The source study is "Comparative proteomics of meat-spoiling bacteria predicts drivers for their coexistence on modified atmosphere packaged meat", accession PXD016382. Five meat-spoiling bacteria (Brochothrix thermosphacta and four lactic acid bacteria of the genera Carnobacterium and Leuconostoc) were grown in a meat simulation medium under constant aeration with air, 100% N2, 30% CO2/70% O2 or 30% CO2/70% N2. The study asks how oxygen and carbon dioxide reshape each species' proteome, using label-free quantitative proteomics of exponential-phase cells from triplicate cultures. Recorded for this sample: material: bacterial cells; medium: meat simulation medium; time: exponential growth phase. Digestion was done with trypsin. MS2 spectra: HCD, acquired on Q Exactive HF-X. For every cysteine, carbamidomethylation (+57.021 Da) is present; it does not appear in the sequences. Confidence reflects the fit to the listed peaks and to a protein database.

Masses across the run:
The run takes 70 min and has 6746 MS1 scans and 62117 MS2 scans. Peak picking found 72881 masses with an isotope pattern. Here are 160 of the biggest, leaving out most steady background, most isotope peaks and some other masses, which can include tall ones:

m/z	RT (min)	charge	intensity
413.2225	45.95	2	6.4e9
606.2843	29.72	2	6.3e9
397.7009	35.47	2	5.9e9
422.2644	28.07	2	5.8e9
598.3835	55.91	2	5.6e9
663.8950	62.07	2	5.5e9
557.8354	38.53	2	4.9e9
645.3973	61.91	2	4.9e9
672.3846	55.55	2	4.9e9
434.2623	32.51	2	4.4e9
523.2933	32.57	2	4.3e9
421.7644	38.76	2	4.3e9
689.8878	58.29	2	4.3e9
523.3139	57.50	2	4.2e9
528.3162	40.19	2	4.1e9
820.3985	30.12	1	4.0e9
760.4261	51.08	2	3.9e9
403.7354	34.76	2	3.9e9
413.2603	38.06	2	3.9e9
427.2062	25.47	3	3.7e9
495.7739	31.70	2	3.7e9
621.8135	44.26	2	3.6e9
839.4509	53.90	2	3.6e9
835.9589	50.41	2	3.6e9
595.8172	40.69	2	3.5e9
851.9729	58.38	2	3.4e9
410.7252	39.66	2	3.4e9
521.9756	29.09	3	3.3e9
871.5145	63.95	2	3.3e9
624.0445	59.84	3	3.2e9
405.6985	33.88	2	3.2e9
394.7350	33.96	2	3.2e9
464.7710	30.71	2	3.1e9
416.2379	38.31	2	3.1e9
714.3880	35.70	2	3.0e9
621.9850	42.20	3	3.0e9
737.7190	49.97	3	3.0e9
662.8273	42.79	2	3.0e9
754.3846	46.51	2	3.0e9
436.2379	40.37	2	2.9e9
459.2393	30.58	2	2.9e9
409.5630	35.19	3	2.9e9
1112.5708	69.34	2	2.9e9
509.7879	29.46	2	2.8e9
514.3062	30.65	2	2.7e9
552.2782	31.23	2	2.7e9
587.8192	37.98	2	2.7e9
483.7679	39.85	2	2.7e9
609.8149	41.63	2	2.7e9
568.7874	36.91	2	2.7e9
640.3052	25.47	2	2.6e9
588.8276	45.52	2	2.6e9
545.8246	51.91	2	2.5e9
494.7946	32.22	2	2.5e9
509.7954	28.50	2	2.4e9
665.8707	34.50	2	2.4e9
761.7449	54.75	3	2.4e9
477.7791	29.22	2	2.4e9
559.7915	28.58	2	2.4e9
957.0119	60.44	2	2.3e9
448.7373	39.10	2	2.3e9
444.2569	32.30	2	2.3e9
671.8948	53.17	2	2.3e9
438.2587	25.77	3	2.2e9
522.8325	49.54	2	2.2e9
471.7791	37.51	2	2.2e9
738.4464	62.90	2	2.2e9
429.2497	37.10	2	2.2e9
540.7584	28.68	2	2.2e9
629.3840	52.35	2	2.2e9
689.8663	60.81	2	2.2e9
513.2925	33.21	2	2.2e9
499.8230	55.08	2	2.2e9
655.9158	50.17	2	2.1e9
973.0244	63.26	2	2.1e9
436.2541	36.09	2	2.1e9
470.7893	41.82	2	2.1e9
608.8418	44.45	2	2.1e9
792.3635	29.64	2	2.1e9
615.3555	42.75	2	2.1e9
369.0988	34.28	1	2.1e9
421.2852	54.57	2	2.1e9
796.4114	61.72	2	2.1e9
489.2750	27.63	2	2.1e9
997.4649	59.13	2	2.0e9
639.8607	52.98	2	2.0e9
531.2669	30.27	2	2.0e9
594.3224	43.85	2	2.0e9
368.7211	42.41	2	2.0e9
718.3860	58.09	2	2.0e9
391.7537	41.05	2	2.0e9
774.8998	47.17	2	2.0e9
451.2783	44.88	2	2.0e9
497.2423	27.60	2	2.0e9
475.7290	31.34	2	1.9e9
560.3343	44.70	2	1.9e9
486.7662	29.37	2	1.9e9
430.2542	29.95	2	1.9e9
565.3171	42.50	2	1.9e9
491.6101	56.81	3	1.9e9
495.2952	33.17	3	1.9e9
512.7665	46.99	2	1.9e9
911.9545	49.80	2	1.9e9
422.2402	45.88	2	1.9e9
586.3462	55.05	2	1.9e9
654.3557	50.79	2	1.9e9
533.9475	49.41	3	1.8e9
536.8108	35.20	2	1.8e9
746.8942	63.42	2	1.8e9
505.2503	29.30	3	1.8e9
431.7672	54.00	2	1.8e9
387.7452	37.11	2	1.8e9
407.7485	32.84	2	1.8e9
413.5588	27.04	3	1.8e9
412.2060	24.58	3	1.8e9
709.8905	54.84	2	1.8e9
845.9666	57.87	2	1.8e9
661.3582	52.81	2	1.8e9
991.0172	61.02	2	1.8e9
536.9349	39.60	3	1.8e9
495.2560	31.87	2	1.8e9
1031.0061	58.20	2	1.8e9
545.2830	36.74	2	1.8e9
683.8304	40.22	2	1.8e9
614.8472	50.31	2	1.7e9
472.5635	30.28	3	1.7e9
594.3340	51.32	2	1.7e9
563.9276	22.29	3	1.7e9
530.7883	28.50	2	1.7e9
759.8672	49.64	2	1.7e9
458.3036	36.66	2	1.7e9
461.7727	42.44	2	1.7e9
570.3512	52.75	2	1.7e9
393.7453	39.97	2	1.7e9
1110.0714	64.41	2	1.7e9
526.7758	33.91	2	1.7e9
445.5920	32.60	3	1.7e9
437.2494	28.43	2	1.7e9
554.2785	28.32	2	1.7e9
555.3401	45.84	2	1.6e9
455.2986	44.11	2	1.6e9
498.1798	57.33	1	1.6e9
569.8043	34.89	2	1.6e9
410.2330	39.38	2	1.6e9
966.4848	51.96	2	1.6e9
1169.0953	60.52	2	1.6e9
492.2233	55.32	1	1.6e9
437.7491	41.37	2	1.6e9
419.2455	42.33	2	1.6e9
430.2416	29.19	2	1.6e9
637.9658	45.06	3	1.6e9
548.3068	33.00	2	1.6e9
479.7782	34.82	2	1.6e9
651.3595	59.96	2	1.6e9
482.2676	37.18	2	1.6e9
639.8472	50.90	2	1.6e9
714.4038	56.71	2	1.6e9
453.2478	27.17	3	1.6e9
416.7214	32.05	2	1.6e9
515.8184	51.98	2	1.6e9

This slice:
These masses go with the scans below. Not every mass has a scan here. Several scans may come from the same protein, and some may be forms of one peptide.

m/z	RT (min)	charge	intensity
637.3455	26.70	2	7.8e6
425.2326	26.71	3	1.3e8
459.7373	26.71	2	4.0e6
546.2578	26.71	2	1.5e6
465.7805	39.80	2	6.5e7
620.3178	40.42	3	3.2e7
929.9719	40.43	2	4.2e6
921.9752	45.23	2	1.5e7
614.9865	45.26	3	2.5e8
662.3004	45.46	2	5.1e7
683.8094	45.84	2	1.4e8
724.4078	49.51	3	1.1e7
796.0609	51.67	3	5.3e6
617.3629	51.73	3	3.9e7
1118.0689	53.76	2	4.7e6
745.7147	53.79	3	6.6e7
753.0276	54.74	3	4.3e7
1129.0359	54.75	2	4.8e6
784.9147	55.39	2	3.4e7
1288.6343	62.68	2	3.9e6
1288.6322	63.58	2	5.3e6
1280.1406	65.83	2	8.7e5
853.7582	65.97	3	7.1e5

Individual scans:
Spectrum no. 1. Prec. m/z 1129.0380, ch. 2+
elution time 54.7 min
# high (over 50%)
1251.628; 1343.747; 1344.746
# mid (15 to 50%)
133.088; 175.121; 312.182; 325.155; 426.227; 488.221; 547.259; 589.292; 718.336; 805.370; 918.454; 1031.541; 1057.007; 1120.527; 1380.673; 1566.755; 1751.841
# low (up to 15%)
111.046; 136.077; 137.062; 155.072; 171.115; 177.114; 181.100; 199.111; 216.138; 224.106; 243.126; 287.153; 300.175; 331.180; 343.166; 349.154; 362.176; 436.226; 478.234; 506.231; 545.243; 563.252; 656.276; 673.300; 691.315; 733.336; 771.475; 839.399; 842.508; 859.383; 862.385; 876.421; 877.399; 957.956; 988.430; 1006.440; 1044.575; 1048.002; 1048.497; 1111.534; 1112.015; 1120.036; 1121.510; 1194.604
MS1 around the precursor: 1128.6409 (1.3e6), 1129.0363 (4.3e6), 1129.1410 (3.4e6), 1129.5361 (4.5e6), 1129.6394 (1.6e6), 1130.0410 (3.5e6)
Interpretation: GSPTYGQWEGYILSEYNHR 0.99
Peaks accounted for:
m/z 136.077: imm(Y)
m/z 171.115: internal-PT-28
m/z 175.121: y1
m/z 181.100: internal-PT-18
m/z 199.111: internal-PT
m/z 224.106: b3-18
m/z 312.182: y2
m/z 325.155: b4-18
m/z 343.166: b4
m/z 349.154: internal-YGQ
m/z 362.176: internal-PTY
m/z 426.227: y3
m/z 478.234: a5
m/z 488.221: b5-18
m/z 506.231: b5
m/z 545.243: b6-18
m/z 547.259: internal-PTYGQ
m/z 563.252: b6
m/z 589.292: y4
m/z 673.300: b7-18
m/z 691.315: b7
m/z 718.336: y5
m/z 733.336: internal-PTYGQW
m/z 805.370: y6
m/z 839.399: y13-17^2
m/z 859.383: b8-18
m/z 876.421: y14^2
m/z 877.399: b8
m/z 918.454: y7
m/z 957.956: y15^2
m/z 988.430: b9-18
m/z 1006.440: b9
m/z 1031.541: y8
m/z 1048.002: y17-18^2
m/z 1048.497: y17-17^2
m/z 1057.007: y17^2
m/z 1120.036: parent-18^2
m/z 1120.527: parent-17^2
m/z 1194.604: y9
m/z 1251.628: y10
m/z 1380.673: y11
m/z 1566.755: y12
m/z 1751.841: y14

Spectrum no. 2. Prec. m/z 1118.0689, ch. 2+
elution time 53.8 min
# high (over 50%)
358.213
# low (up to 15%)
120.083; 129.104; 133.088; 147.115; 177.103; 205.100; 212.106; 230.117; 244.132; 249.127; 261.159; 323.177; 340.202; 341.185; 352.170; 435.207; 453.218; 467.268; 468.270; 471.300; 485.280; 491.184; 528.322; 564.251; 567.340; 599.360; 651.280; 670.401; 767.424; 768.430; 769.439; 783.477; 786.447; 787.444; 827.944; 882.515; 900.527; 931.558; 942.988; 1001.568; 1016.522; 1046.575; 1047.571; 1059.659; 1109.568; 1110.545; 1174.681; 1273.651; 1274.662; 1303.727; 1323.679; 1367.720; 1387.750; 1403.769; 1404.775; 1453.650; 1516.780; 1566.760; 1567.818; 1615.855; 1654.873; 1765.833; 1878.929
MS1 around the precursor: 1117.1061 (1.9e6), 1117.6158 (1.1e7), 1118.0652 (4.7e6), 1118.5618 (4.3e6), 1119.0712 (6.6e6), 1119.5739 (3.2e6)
Interpretation: GFFTESYTEDKFIAAGIPNK 0.99
Peaks accounted for:
m/z 120.083: imm(F)
m/z 129.104: y1-18
m/z 147.115: y1
m/z 177.103: a2
m/z 205.100: b2
m/z 212.106: internal-PN
m/z 244.132: y2-17
m/z 249.127: internal-FT
m/z 261.159: y2
m/z 340.202: y3-18
m/z 341.185: y3-17
m/z 352.170: b3
m/z 358.213: y3
m/z 435.207: b4-18
m/z 453.218: b4
m/z 471.300: y4
m/z 528.322: y5
m/z 564.251: b5-18
m/z 599.360: y6
m/z 651.280: b6-18
m/z 670.401: y7
m/z 783.477: y8
m/z 1403.769: y13

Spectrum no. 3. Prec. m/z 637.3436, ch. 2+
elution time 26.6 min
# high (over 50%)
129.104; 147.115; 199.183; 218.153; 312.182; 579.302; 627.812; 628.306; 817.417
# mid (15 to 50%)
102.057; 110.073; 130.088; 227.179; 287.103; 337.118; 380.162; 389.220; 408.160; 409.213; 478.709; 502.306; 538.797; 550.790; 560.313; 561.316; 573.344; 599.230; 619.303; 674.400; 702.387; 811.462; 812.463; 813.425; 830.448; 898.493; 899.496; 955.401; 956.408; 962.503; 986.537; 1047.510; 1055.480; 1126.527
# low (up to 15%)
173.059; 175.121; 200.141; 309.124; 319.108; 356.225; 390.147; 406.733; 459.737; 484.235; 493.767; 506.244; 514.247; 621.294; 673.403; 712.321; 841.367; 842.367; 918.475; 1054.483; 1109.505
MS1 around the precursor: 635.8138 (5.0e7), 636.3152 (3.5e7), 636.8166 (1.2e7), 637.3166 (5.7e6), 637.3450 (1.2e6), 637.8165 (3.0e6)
Interpretation: IIETPVHGDHR 0.99
Peaks accounted for:
m/z 102.057: imm(E)
m/z 110.073: imm(H)
m/z 175.121: y1
m/z 199.183: a2
m/z 227.179: b2
m/z 312.182: y2
m/z 356.225: b3
m/z 409.213: y7^2
m/z 459.737: y8^2
m/z 484.235: y4
m/z 621.294: y5
m/z 817.417: y7
m/z 918.475: y8
m/z 962.503: b9
m/z 1047.510: y9

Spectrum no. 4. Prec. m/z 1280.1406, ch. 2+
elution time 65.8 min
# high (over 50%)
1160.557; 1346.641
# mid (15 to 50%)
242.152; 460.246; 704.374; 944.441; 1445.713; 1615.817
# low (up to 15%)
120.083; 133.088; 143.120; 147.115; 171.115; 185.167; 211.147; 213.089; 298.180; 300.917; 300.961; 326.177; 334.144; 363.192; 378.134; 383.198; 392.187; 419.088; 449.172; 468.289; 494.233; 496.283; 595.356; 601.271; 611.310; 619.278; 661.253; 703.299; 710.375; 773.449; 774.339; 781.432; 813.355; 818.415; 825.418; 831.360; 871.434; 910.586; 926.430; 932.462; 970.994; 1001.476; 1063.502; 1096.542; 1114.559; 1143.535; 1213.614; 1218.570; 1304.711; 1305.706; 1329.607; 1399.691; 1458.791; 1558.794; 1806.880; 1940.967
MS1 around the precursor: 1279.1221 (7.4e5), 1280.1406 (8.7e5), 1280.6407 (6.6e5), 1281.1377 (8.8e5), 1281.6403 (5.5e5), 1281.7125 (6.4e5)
Interpretation: GIAFDDPDIGIVWPMNNPIMSEK 0.99
Peaks accounted for:
m/z 120.083: imm(F)
m/z 143.120: a2
m/z 147.115: y1
m/z 171.115: b2
m/z 211.147: internal-PI
m/z 213.089: internal-DP
m/z 242.152: b3
m/z 326.177: internal-PDI
m/z 334.144: internal-AFD
m/z 363.192: y3
m/z 378.134: internal-FDD
m/z 383.198: internal-PDIG
m/z 449.172: internal-AFDD
m/z 494.233: y4
m/z 496.283: internal-PDIGI
m/z 595.356: internal-PDIGIV
m/z 601.271: b6-18
m/z 619.278: b6
m/z 704.374: y6
m/z 813.355: b8-18
m/z 818.415: y7
m/z 831.360: b8
m/z 926.430: b9-18
m/z 932.462: y8
m/z 944.441: b9
m/z 970.994: y17^2
m/z 1001.476: b10
m/z 1063.502: y9
m/z 1096.542: b11-18
m/z 1114.559: b11
m/z 1143.535: y10-17
m/z 1160.557: y10
m/z 1213.614: b12
m/z 1329.607: y11-17
m/z 1346.641: y11
m/z 1399.691: b13
m/z 1445.713: y12
m/z 1558.794: y13
m/z 1615.817: y14
m/z 1940.967: y17

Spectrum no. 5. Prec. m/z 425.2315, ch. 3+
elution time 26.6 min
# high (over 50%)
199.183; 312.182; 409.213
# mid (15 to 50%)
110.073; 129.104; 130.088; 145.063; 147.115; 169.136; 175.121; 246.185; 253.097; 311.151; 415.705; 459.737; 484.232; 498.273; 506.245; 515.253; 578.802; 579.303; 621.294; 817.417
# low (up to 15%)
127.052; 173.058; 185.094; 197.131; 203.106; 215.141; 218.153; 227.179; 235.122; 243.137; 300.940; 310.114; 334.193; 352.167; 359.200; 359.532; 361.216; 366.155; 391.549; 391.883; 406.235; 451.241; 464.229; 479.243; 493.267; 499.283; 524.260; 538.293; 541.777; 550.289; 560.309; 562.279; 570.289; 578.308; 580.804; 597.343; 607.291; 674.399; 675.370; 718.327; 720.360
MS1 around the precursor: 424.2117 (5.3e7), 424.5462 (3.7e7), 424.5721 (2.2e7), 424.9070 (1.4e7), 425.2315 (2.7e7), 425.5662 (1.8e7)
Same neutral mass as scan 3, at another charge and at about the same time. Recurring here: that scan's b2, y1, y2, y4, y5, y7, y7^2 and y8^2.
Interpretation: IIETPVHGDHR 0.99
Peaks accounted for:
m/z 110.073: imm(H)
m/z 145.063: internal-GD-28
m/z 169.136: internal-PV-28
m/z 173.058: internal-GD
m/z 175.121: y1
m/z 197.131: internal-PV
m/z 199.183: a2
m/z 215.141: internal-IE-28
m/z 227.179: b2
m/z 243.137: internal-IE
m/z 253.097: internal-DH
m/z 311.151: y5^2
m/z 312.182: y2
m/z 334.193: internal-PVH
m/z 409.213: y7^2
m/z 459.737: y8^2
m/z 484.232: y4
m/z 506.245: internal-PVHGD
m/z 515.253: y9-18^2
m/z 524.260: y9^2
m/z 550.289: b10^2
m/z 580.804: y10^2
m/z 621.294: y5
m/z 720.360: y6
m/z 817.417: y7

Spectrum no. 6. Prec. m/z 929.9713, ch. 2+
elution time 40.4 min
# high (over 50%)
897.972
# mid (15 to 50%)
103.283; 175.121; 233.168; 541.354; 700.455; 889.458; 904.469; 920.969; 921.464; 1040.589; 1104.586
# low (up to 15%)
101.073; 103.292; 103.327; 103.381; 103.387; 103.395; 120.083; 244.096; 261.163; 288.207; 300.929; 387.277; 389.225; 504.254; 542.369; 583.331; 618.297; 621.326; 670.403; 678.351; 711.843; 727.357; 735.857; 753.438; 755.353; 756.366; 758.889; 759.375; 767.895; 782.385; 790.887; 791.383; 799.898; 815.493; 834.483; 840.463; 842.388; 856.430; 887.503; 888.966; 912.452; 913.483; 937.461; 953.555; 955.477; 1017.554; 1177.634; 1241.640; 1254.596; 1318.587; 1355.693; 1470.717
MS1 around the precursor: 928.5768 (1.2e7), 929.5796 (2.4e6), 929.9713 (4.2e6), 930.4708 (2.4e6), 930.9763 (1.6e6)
Interpretation: FIQDNHSLSM(ox)EPGVIR 0.99
Peaks accounted for:
m/z 101.073: imm(Q)
m/z 120.083: imm(F)
m/z 175.121: y1
m/z 233.168: a2
m/z 244.096: internal-QD
m/z 261.163: b2
m/z 288.207: y2
m/z 387.277: y3
m/z 389.225: b3
m/z 504.254: b4
m/z 541.354: y5
m/z 618.297: b5
m/z 621.326: y11^2
m/z 670.403: y6
m/z 678.351: y12^2
m/z 727.357: y13-17^2
m/z 735.857: y13^2
m/z 753.438: y7-64
m/z 755.353: b6
m/z 767.895: y14-64^2
m/z 790.887: y14-18^2
m/z 791.383: y14-17^2
m/z 799.898: y14^2
m/z 840.463: y8-64
m/z 842.388: b7
m/z 856.430: y15^2
m/z 897.972: parent-64^2
m/z 904.469: y8
m/z 920.969: parent-18^2
m/z 921.464: parent-17^2
m/z 937.461: b8-18
m/z 953.555: y9-64
m/z 955.477: b8
m/z 1017.554: y9
m/z 1040.589: y10-64
m/z 1104.586: y10
m/z 1241.640: y11
m/z 1254.596: b11-64
m/z 1318.587: b11
m/z 1355.693: y12
m/z 1470.717: y13

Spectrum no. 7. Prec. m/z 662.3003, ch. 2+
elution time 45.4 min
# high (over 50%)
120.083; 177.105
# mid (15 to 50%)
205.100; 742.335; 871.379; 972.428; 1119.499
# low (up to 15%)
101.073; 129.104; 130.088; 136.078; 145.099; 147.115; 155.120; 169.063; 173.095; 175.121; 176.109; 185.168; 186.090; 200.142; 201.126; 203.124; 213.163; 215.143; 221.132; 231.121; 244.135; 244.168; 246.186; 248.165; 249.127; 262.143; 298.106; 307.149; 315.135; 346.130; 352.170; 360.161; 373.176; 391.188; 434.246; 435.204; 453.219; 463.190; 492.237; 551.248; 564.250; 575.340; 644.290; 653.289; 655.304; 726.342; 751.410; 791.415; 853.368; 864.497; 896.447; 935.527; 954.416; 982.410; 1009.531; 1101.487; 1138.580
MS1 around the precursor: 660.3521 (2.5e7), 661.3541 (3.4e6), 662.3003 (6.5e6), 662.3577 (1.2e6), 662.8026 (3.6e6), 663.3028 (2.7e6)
Relative to scan 2, this peptide measures about 911.54 Da lighter. Shared peaks include scan 2's b2, b3, b4 and y1. Moved by the same mass: scan 2's y13 to 492.237 (y4 here).
Interpretation: GFFTESYTEDK 0.99
Peaks accounted for:
m/z 120.083: imm(F)
m/z 129.104: y1-18
m/z 130.088: y1-17
m/z 136.078: imm(Y)
m/z 147.115: y1
m/z 177.105: a2
m/z 205.100: b2
m/z 221.132: internal-FT-28
m/z 244.135: y2-18
m/z 249.127: internal-FT
m/z 262.143: y2
m/z 346.130: internal-TED
m/z 352.170: b3
m/z 373.176: y3-18
m/z 391.188: y3
m/z 435.204: b4-18
m/z 453.219: b4
m/z 492.237: y4
m/z 551.248: y9-18^2
m/z 564.250: b5-18
m/z 653.289: parent-18^2
m/z 655.304: y5
m/z 742.335: y6
m/z 853.368: y7-18
m/z 871.379: y7
m/z 954.416: y8-18
m/z 972.428: y8
m/z 1101.487: y9-18
m/z 1119.499: y9
Probably co-isolated: GQEIGITDDFTK/2 at m/z 662.33, with b2 186.090, y2 248.165, b3 315.135, y6 726.342, y8 896.447, y9 1009.531, y10 1138.580

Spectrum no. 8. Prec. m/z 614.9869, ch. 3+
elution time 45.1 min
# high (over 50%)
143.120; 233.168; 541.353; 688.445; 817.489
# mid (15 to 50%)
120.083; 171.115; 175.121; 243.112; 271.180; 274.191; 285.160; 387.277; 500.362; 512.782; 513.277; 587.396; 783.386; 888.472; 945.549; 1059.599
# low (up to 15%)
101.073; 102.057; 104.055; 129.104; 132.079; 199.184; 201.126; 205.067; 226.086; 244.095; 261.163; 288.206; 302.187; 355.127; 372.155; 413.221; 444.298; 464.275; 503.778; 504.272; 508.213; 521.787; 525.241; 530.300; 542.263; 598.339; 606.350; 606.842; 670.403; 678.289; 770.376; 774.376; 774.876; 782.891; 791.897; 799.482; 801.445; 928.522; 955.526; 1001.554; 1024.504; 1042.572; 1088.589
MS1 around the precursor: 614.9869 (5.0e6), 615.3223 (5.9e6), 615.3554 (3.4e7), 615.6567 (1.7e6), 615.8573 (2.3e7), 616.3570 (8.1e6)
Against scan 6, this peptide measures about 15.99 Da lighter. The peaks in common include scan 6's b2, y1, y2, y3, y5 and y6. Moved by the same mass, divided by the ion's charge: scan 6's y8 to 888.472, y9 to 1001.554, y10 to 1088.589, y14^2 to 791.897.
Interpretation: FIQDNHSLSMEPGVIR 0.99
Peaks accounted for:
m/z 101.073: imm(Q)
m/z 102.057: imm(E)
m/z 104.055: imm(M)
m/z 120.083: imm(F)
m/z 175.121: y1
m/z 233.168: a2
m/z 261.163: b2
m/z 271.180: y5^2
m/z 288.206: y2
m/z 387.277: y3
m/z 444.298: y4
m/z 541.353: y5
m/z 670.403: y6
m/z 782.891: y14-18^2
m/z 783.386: y14-17^2
m/z 791.897: y14^2
m/z 801.445: y7
m/z 888.472: y8
m/z 1001.554: y9
m/z 1024.504: b9-18
m/z 1088.589: y10
Probably co-isolated: GLNQETSILVR/2 at m/z 615.36, with b2 171.115, y2 274.191, b3 285.160, b4 413.221, y4 500.362, b5 542.263, y5 587.396, y6 688.445, y7 817.489, y8 945.549, y9 1059.599

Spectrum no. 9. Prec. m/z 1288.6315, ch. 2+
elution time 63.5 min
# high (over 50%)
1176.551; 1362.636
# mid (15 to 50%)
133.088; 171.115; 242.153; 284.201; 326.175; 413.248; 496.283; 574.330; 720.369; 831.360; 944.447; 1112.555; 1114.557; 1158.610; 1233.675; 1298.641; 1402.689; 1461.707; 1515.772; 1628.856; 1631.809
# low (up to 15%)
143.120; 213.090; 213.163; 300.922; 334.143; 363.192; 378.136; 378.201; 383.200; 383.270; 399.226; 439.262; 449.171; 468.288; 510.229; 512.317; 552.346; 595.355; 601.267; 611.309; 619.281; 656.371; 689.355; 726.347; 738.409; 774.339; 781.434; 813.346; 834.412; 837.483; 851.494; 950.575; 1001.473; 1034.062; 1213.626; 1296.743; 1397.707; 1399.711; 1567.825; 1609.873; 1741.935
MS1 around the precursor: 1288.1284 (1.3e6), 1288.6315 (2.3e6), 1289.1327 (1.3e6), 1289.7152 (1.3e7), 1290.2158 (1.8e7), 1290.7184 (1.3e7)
Interpretation: GIAFDDPDIGIVWPMNNPIM(ox)SEK with an M+1 precursor 0.99
Peaks accounted for:
m/z 143.120: a2
m/z 171.115: b2
m/z 213.090: internal-DP
m/z 213.163: internal-IV
m/z 242.153: b3
m/z 284.201: internal-IGI
m/z 326.175: internal-PDI
m/z 334.143: internal-AFD
m/z 363.192: y3
m/z 378.136: internal-FDD
m/z 383.200: internal-PDIG
m/z 383.270: internal-IGIV
m/z 399.226: internal-DIGI
m/z 449.171: internal-AFDD
m/z 496.283: internal-PDIGI
m/z 510.229: y4
m/z 595.355: internal-PDIGIV
m/z 601.267: b6-18
m/z 619.281: b6
m/z 656.371: y6-64
m/z 720.369: y6
m/z 813.346: b8-18
m/z 831.360: b8
m/z 834.412: y7
m/z 944.447: b9
m/z 1001.473: b10
m/z 1112.555: y10-64
m/z 1114.557: b11
m/z 1176.551: y10
m/z 1213.626: b12
m/z 1298.641: y11-64
m/z 1362.636: y11
m/z 1397.707: y12-64
m/z 1399.711: b13
m/z 1461.707: y12
m/z 1631.809: y14

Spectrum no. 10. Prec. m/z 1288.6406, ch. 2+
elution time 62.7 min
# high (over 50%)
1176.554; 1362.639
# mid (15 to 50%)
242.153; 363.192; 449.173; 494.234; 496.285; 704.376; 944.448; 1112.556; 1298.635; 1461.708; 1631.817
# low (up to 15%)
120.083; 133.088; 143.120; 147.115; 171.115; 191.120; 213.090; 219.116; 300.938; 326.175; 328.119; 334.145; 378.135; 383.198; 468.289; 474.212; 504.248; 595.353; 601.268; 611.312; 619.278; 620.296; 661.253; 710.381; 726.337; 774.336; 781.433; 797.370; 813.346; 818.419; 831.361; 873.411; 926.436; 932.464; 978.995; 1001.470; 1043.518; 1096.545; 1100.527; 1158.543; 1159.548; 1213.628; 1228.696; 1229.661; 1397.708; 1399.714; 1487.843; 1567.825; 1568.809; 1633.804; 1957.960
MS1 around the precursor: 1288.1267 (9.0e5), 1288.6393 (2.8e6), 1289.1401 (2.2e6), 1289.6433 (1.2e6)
Interpretation: GIAFDDPDIGIVWPM(ox)NNPIMSEK with an M+1 precursor 0.95
Peaks accounted for:
m/z 120.083: imm(F)
m/z 143.120: a2
m/z 147.115: y1
m/z 171.115: b2
m/z 191.120: internal-AF-28
m/z 213.090: internal-DP
m/z 219.116: internal-AF
m/z 242.153: b3
m/z 326.175: internal-PDI
m/z 328.119: internal-DDP
m/z 334.145: internal-AFD
m/z 363.192: y3
m/z 378.135: internal-FDD
m/z 383.198: internal-PDIG
m/z 449.173: internal-AFDD
m/z 494.234: y4
m/z 496.285: internal-PDIGI
m/z 504.248: b5
m/z 595.353: internal-PDIGIV
m/z 601.268: b6-18
m/z 619.278: b6
m/z 704.376: y6
m/z 813.346: b8-18
m/z 818.419: y7
m/z 831.361: b8
m/z 926.436: b9-18
m/z 932.464: y8
m/z 944.448: b9
m/z 978.995: y17^2
m/z 1001.470: b10
m/z 1096.545: b11-18
m/z 1112.556: y10-64
m/z 1158.543: y10-18
m/z 1159.548: y10-18 M+1
m/z 1176.554: y10
m/z 1213.628: b12
m/z 1298.635: y11-64
m/z 1362.639: y11
m/z 1397.708: y12-64
m/z 1399.714: b13
m/z 1461.708: y12
m/z 1567.825: y14-64
m/z 1631.817: y14

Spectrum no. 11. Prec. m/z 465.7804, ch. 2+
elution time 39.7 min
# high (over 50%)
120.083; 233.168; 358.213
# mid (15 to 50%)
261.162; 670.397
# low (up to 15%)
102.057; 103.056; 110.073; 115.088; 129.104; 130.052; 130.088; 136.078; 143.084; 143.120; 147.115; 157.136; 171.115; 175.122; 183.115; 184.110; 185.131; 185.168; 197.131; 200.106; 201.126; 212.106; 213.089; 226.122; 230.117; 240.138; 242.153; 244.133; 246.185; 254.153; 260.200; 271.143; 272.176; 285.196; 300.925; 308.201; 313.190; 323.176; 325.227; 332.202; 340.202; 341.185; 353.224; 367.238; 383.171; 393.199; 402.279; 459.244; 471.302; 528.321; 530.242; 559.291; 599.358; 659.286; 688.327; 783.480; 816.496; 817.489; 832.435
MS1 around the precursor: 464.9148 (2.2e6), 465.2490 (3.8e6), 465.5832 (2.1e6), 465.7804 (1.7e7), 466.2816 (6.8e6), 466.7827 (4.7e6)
Against scan 2, this peptide measures about 1304.58 Da lighter. Shared peaks include that scan's y1, y3, y4, y5, y6 and y8.
Interpretation: FIAAGIPNK 0.99
Peaks accounted for:
m/z 115.088: internal-AA-28
m/z 120.083: imm(F)
m/z 129.104: y1-18
m/z 130.088: y1-17
m/z 143.084: internal-AA
m/z 143.120: internal-GI-28
m/z 147.115: y1
m/z 157.136: internal-IA-28
m/z 171.115: internal-GI
m/z 184.110: internal-PN-28
m/z 185.131: internal-IA
m/z 200.106: internal-AAG
m/z 212.106: internal-PN
m/z 233.168: a2
m/z 242.153: internal-AGI
m/z 244.133: y2-17
m/z 261.162: b2
m/z 313.190: internal-IAAG
m/z 332.202: b3
m/z 340.202: y3-18
m/z 341.185: y3-17
m/z 358.213: y3
m/z 471.302: y4
m/z 528.321: y5
m/z 599.358: y6
m/z 670.397: b7
m/z 783.480: y8

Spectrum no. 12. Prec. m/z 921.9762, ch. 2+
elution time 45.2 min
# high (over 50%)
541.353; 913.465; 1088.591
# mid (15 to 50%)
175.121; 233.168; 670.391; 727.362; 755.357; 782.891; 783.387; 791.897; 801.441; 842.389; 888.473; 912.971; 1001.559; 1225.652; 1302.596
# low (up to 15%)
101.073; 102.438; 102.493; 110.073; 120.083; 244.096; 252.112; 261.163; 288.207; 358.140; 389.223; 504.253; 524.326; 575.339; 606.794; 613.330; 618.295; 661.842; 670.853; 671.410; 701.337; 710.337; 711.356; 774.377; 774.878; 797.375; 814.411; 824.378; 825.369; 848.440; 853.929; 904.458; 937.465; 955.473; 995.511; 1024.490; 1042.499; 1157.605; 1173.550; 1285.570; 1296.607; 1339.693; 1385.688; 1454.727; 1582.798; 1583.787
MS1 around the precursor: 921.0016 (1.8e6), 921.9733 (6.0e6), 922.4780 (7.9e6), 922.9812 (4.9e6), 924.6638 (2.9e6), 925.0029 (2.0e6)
Same neutral mass as scan 8, in a different charge state and at about the same time. Recurring here: that scan's y2, y5, y6, y7, y8, y9, y10 and y14^2.
Interpretation: FIQDNHSLSMEPGVIR 0.99
Peaks accounted for:
m/z 101.073: imm(Q)
m/z 110.073: imm(H)
m/z 120.083: imm(F)
m/z 175.121: y1
m/z 233.168: a2
m/z 244.096: internal-QD
m/z 252.112: internal-NH
m/z 261.163: b2
m/z 288.207: y2
m/z 358.140: internal-QDN
m/z 389.223: b3
m/z 504.253: b4
m/z 524.326: y5-17
m/z 541.353: y5
m/z 613.330: y11^2
m/z 618.295: b5
m/z 661.842: y12-17^2
m/z 670.391: y6
m/z 727.362: a6
m/z 755.357: b6
m/z 782.891: y14-18^2
m/z 783.387: y14-17^2
m/z 791.897: y14^2
m/z 801.441: y7
m/z 824.378: b7-18
m/z 825.369: b7-17
m/z 842.389: b7
m/z 848.440: y15^2
m/z 888.473: y8
m/z 912.971: parent-18^2
m/z 913.465: parent-17^2
m/z 937.465: b8-18
m/z 955.473: b8
m/z 1001.559: y9
m/z 1024.490: b9-18
m/z 1042.499: b9
m/z 1088.591: y10
m/z 1173.550: b10
m/z 1225.652: y11
m/z 1285.570: b11-17
m/z 1302.596: b11
m/z 1339.693: y12
m/z 1454.727: y13
m/z 1582.798: y14

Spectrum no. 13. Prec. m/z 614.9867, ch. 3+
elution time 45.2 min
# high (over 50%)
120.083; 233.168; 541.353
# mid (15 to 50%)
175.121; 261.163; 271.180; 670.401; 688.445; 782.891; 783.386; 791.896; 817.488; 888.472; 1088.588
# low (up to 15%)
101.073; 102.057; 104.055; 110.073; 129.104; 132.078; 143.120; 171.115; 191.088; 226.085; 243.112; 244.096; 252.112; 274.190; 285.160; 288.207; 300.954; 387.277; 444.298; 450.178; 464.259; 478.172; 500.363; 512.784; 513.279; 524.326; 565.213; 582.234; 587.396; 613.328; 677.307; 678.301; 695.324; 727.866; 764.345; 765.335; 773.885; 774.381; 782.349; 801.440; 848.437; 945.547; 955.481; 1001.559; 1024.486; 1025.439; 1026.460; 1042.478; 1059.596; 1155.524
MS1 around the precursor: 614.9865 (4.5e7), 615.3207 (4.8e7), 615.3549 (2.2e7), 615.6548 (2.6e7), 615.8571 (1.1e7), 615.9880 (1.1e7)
The same neutral mass as scan 12, in a different charge state and at about the same time. The peaks in common include scan 12's y6, y7, y8, y9, y10, y11^2, y14^2 and y15^2.
Interpretation: FIQDNHSLSMEPGVIR 0.99
Peaks accounted for:
m/z 101.073: imm(Q)
m/z 102.057: imm(E)
m/z 104.055: imm(M)
m/z 110.073: imm(H)
m/z 120.083: imm(F)
m/z 175.121: y1
m/z 233.168: a2
m/z 244.096: internal-QD
m/z 252.112: internal-NH
m/z 261.163: b2
m/z 271.180: y5^2
m/z 288.207: y2
m/z 387.277: y3
m/z 444.298: y4
m/z 524.326: y5-17
m/z 541.353: y5
m/z 613.328: y11^2
m/z 670.401: y6
m/z 727.866: y13^2
m/z 782.891: y14-18^2
m/z 783.386: y14-17^2
m/z 791.896: y14^2
m/z 801.440: y7
m/z 848.437: y15^2
m/z 888.472: y8
m/z 955.481: b8
m/z 1001.559: y9
m/z 1088.588: y10
Probably co-isolated: GLNQETSILVR/2 at m/z 615.36, with b2 171.115, y2 274.190, b3 285.160, y4 500.363, y5 587.396, y6 688.445, y7 817.488, y8 945.547, y9 1059.596

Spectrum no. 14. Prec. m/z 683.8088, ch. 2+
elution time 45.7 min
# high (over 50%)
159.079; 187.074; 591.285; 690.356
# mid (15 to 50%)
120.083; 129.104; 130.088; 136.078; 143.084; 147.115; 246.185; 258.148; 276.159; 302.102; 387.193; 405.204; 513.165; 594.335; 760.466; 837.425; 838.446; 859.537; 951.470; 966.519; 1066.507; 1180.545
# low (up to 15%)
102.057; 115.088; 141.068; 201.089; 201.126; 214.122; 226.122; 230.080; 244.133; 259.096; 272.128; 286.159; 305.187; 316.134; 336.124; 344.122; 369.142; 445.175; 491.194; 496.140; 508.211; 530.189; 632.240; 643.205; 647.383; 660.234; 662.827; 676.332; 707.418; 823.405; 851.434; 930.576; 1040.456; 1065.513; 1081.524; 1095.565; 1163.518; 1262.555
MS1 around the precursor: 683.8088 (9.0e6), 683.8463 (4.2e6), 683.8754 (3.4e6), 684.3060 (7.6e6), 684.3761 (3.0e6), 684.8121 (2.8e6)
Interpretation: DADNNFVWEEK 0.99
Peaks accounted for:
m/z 102.057: imm(E)
m/z 120.083: imm(F)
m/z 129.104: y1-18
m/z 130.088: y1-17
m/z 147.115: y1
m/z 159.079: a2
m/z 187.074: b2
m/z 230.080: internal-DN
m/z 258.148: y2-18
m/z 259.096: internal-EE
m/z 276.159: y2
m/z 286.159: internal-VW
m/z 302.102: b3
m/z 316.134: internal-WE
m/z 387.193: y3-18
m/z 405.204: y3
m/z 445.175: internal-WEE
m/z 491.194: internal-DNNF
m/z 513.165: b5-17
m/z 530.189: b5
m/z 591.285: y4
m/z 660.234: b6-17
m/z 690.356: y5
m/z 837.425: y6
m/z 951.470: y7
m/z 1065.513: y8
m/z 1066.507: y8 M+1
m/z 1163.518: y9-17
m/z 1180.545: y9
Probably co-isolated: AAEEGAMIANYVK/2 at m/z 683.85, with b2 143.084, y2 246.185, b3 272.128, y5 594.335, y6 707.418, y9 966.519, y10 1095.565

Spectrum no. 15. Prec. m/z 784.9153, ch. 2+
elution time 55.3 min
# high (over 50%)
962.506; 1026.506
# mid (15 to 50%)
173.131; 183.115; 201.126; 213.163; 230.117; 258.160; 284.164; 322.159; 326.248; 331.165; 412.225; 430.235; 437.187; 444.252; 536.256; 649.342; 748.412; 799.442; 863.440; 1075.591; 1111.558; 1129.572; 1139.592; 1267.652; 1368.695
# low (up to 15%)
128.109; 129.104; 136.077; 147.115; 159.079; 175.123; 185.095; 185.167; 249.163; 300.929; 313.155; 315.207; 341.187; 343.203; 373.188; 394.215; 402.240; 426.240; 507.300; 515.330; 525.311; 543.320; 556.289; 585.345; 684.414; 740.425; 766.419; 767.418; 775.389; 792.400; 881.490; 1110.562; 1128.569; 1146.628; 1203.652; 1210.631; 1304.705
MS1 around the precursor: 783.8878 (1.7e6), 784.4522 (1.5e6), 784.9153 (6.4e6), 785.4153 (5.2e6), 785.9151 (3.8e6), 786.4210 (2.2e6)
Interpretation: VTTGAIYDVLVDM(ox)R 0.99
Peaks accounted for:
m/z 136.077: imm(Y)
m/z 159.079: internal-TG
m/z 173.131: a2
m/z 175.123: y1
m/z 183.115: b2-18
m/z 185.167: internal-VL-28
m/z 201.126: b2
m/z 213.163: internal-VL
m/z 230.117: internal-TGA
m/z 258.160: y2-64
m/z 284.164: b3-18
m/z 322.159: y2
m/z 331.165: internal-TTGA
m/z 341.187: b4-18
m/z 343.203: internal-TGAI
m/z 373.188: y3-64
m/z 402.240: a5
m/z 412.225: b5-18
m/z 430.235: b5
m/z 437.187: y3
m/z 525.311: b6-18
m/z 536.256: y4
m/z 543.320: b6
m/z 585.345: y5-64
m/z 649.342: y5
m/z 684.414: y6-64
m/z 748.412: y6
m/z 799.442: y7-64
m/z 863.440: y7
m/z 962.506: y8-64
m/z 1026.506: y8
m/z 1075.591: y9-64
m/z 1139.592: y9
m/z 1146.628: y10-64
m/z 1203.652: y11-64
m/z 1210.631: y10
m/z 1267.652: y11
m/z 1304.705: y12-64
m/z 1368.695: y12

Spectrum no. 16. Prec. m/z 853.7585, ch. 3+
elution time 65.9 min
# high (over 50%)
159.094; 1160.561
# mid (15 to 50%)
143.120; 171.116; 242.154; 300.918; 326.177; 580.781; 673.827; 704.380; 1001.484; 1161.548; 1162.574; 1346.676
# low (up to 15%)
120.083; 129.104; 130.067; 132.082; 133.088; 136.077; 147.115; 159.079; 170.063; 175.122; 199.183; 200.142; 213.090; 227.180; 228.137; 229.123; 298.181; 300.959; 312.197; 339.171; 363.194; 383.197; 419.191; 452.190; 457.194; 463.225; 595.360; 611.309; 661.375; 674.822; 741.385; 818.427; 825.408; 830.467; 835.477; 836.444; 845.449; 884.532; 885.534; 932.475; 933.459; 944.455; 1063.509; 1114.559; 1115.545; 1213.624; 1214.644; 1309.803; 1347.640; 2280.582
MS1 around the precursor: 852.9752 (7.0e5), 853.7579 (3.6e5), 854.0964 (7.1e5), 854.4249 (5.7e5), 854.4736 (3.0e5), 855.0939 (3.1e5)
The same neutral mass as scan 4, in a different charge state and at about the same time. Shared peaks include scan 4's b11, b12, y1, y3, y6, y7, y9 and y10.
Interpretation: GIAFDDPDIGIVWPMNNPIMSEK 0.90
Peaks accounted for:
m/z 120.083: imm(F)
m/z 129.104: y1-18
m/z 143.120: a2
m/z 147.115: y1
m/z 159.094: imm(W)
m/z 171.116: b2
m/z 213.090: internal-DP
m/z 229.123: internal-DI
m/z 242.154: b3
m/z 326.177: internal-PDI
m/z 363.194: y3
m/z 383.197: internal-PDIG
m/z 457.194: internal-PMNN
m/z 580.781: y10^2
m/z 673.827: y11^2
m/z 704.380: y6
m/z 818.427: y7
m/z 944.455: b9
m/z 1063.509: y9
m/z 1114.559: b11
m/z 1160.561: y10
m/z 1213.624: b12

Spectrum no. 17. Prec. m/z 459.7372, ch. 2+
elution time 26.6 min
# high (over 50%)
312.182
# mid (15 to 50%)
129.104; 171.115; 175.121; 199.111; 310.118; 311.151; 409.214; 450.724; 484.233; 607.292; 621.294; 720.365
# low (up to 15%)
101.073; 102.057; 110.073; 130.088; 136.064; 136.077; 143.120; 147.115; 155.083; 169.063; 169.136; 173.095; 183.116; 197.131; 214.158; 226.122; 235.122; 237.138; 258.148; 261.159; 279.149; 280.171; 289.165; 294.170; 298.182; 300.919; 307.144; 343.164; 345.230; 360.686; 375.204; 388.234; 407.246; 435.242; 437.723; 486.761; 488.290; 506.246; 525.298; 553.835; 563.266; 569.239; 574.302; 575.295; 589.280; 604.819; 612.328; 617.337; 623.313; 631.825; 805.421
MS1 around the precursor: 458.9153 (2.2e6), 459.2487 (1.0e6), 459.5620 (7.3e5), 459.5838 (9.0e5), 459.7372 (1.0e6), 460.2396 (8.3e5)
Against scan 3, the neutral mass is about 355.21 Da lighter. The two peak together, so the shorter may have broken off the longer in the ion source. Shared peaks include that scan's y1, y2, y4, y5 and y7^2. Moved by the same mass: scan 3's b9 to 607.292 (b6 here).
Interpretation: TPVHGDHR 0.99
Peaks accounted for:
m/z 110.073: imm(H)
m/z 169.136: internal-PV-28
m/z 171.115: a2
m/z 175.121: y1
m/z 197.131: internal-PV
m/z 199.111: b2
m/z 237.138: internal-VH
m/z 280.171: b3-18
m/z 294.170: y2-18
m/z 298.182: b3
m/z 310.118: internal-HGD
m/z 311.151: y5^2
m/z 312.182: y2
m/z 360.686: y6^2
m/z 407.246: a4
m/z 409.214: y7^2
m/z 435.242: b4
m/z 484.233: y4
m/z 506.246: internal-PVHGD
m/z 589.280: b6-18
m/z 607.292: b6
m/z 621.294: y5
m/z 720.365: y6

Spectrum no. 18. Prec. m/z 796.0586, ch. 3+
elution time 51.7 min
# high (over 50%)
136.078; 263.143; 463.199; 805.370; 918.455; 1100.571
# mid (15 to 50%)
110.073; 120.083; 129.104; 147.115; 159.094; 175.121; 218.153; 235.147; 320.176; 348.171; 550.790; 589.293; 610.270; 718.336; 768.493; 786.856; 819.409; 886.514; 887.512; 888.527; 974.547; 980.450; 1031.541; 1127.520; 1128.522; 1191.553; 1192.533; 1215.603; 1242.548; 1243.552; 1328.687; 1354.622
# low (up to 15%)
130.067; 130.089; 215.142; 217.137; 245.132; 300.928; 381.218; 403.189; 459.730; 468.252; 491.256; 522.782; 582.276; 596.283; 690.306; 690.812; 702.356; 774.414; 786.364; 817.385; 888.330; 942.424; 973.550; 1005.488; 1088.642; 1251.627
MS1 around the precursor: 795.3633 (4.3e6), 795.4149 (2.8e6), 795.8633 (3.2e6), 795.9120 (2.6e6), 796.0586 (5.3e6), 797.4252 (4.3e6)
Interpretation: KGSPTYGQWEGYILSEYNHR with an M+1 precursor 0.99
Peaks accounted for:
m/z 110.073: imm(H)
m/z 136.078: imm(Y)
m/z 159.094: imm(W)
m/z 175.121: y1
m/z 403.189: y6^2
m/z 459.730: y7^2
m/z 589.293: y4
m/z 596.283: b11^2
m/z 718.336: y5
m/z 805.370: y6
m/z 819.409: b8
m/z 918.455: y7
m/z 1005.488: b9
m/z 1031.541: y8
m/z 1191.553: b11
m/z 1251.627: y10
m/z 1354.622: b12

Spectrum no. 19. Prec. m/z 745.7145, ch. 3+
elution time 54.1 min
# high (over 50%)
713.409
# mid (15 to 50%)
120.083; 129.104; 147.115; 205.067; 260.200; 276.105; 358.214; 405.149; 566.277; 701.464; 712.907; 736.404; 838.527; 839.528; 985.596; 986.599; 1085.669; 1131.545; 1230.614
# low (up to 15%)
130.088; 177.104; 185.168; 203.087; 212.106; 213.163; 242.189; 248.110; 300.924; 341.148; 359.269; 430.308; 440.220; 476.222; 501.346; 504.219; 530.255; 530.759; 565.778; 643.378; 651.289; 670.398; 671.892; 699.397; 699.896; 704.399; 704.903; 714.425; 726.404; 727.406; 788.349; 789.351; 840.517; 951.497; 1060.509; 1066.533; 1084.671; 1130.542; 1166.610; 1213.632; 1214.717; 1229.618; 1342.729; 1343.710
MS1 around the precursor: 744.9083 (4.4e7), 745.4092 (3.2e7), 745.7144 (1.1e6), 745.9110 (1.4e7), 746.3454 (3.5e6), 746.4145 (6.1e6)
Same neutral mass as scan 2, at another charge and at about the same time. Shared peaks include that scan's y1, y3 and y7.
Interpretation: GFFTESYTEDKFIAAGIPNK 0.60; else another sequence or form 0.40
Peaks accounted for:
m/z 120.083: imm(F)
m/z 130.088: y1-17
m/z 147.115: y1
m/z 177.104: a2
m/z 358.214: y3
m/z 651.289: b6-18
m/z 670.398: y7

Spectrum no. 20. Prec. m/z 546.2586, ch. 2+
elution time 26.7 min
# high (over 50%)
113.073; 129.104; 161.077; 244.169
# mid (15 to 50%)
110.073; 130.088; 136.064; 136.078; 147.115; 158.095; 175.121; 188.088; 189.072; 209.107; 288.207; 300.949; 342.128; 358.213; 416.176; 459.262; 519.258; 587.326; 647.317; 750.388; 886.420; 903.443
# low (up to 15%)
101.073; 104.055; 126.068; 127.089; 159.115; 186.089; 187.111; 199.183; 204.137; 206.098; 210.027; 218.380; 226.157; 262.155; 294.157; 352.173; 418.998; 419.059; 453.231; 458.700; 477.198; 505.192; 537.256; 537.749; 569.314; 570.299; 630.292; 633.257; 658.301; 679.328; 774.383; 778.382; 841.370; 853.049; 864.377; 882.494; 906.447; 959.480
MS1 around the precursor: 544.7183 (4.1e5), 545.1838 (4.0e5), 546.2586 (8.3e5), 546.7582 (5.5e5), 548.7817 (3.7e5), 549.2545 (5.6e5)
Interpretation: GM(ox)HYQTNPK 0.65; else GMH(ox)YQTNPK 0.30
Peaks accounted for, assuming the first:
m/z 101.073: imm(Q)
m/z 104.055: imm(M)
m/z 110.073: imm(H)
m/z 129.104: y1-18
m/z 130.088: y1-17
m/z 136.078: imm(Y)
m/z 147.115: y1
m/z 226.157: y2-18
m/z 244.169: y2
m/z 342.128: b3
m/z 358.213: y3
m/z 459.262: y4
m/z 477.198: a4
m/z 505.192: b4
m/z 537.256: parent-18^2
m/z 537.749: parent-17^2
m/z 569.314: y5-18
m/z 570.299: y5-17
m/z 587.326: y5
m/z 633.257: b5
m/z 750.388: y6

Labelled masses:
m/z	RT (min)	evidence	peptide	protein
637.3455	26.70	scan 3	IIETPVHGDHR	rfbC
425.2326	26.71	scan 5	IIETPVHGDHR	rfbC
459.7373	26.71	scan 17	TPVHGDHR	rfbC
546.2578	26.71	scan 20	GM(ox)HYQTNPK (site uncertain)	rfbC
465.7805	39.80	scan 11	FIAAGIPNK	rfbC
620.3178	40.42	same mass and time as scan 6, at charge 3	FIQDNHSLSM(ox)EPGVIR	rfbC
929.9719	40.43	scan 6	FIQDNHSLSM(ox)EPGVIR	rfbC
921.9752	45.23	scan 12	FIQDNHSLSMEPGVIR	rfbC
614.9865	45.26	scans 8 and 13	FIQDNHSLSMEPGVIR	rfbC
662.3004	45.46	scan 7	GFFTESYTEDK	rfbC
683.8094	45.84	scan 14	DADNNFVWEEK	rfbC
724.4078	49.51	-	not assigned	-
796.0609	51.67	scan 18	KGSPTYGQWEGYILSEYNHR with an M+1 precursor	rfbC
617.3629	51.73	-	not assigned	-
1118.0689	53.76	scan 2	GFFTESYTEDKFIAAGIPNK	rfbC
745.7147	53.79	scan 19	GFFTESYTEDKFIAAGIPNK (uncertain)	rfbC, if the peptide is right
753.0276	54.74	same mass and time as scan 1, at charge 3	GSPTYGQWEGYILSEYNHR	rfbC
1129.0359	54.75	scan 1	GSPTYGQWEGYILSEYNHR	rfbC
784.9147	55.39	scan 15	VTTGAIYDVLVDM(ox)R	rfbC
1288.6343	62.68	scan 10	GIAFDDPDIGIVWPM(ox)NNPIMSEK with an M+1 precursor	rfbC
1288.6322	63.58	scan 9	GIAFDDPDIGIVWPMNNPIM(ox)SEK with an M+1 precursor	rfbC
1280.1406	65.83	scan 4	GIAFDDPDIGIVWPMNNPIMSEK	rfbC
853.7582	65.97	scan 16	GIAFDDPDIGIVWPMNNPIMSEK	rfbC

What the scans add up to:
- Scans 1, 2, 3, 4, 5, 6, 7, 8, 9, 10, 11, 12, 13, 14, 15, 16, 17, 18 and 20: 12 peptides of dTDP-4-dehydrorhamnose 3,5-epimerase (rfbC, A0A2R7ZXA5). These scans cover residues 13-68, 76-109, 145-167 and 176-186 of its 186 residues. Scan 19 may belong here too.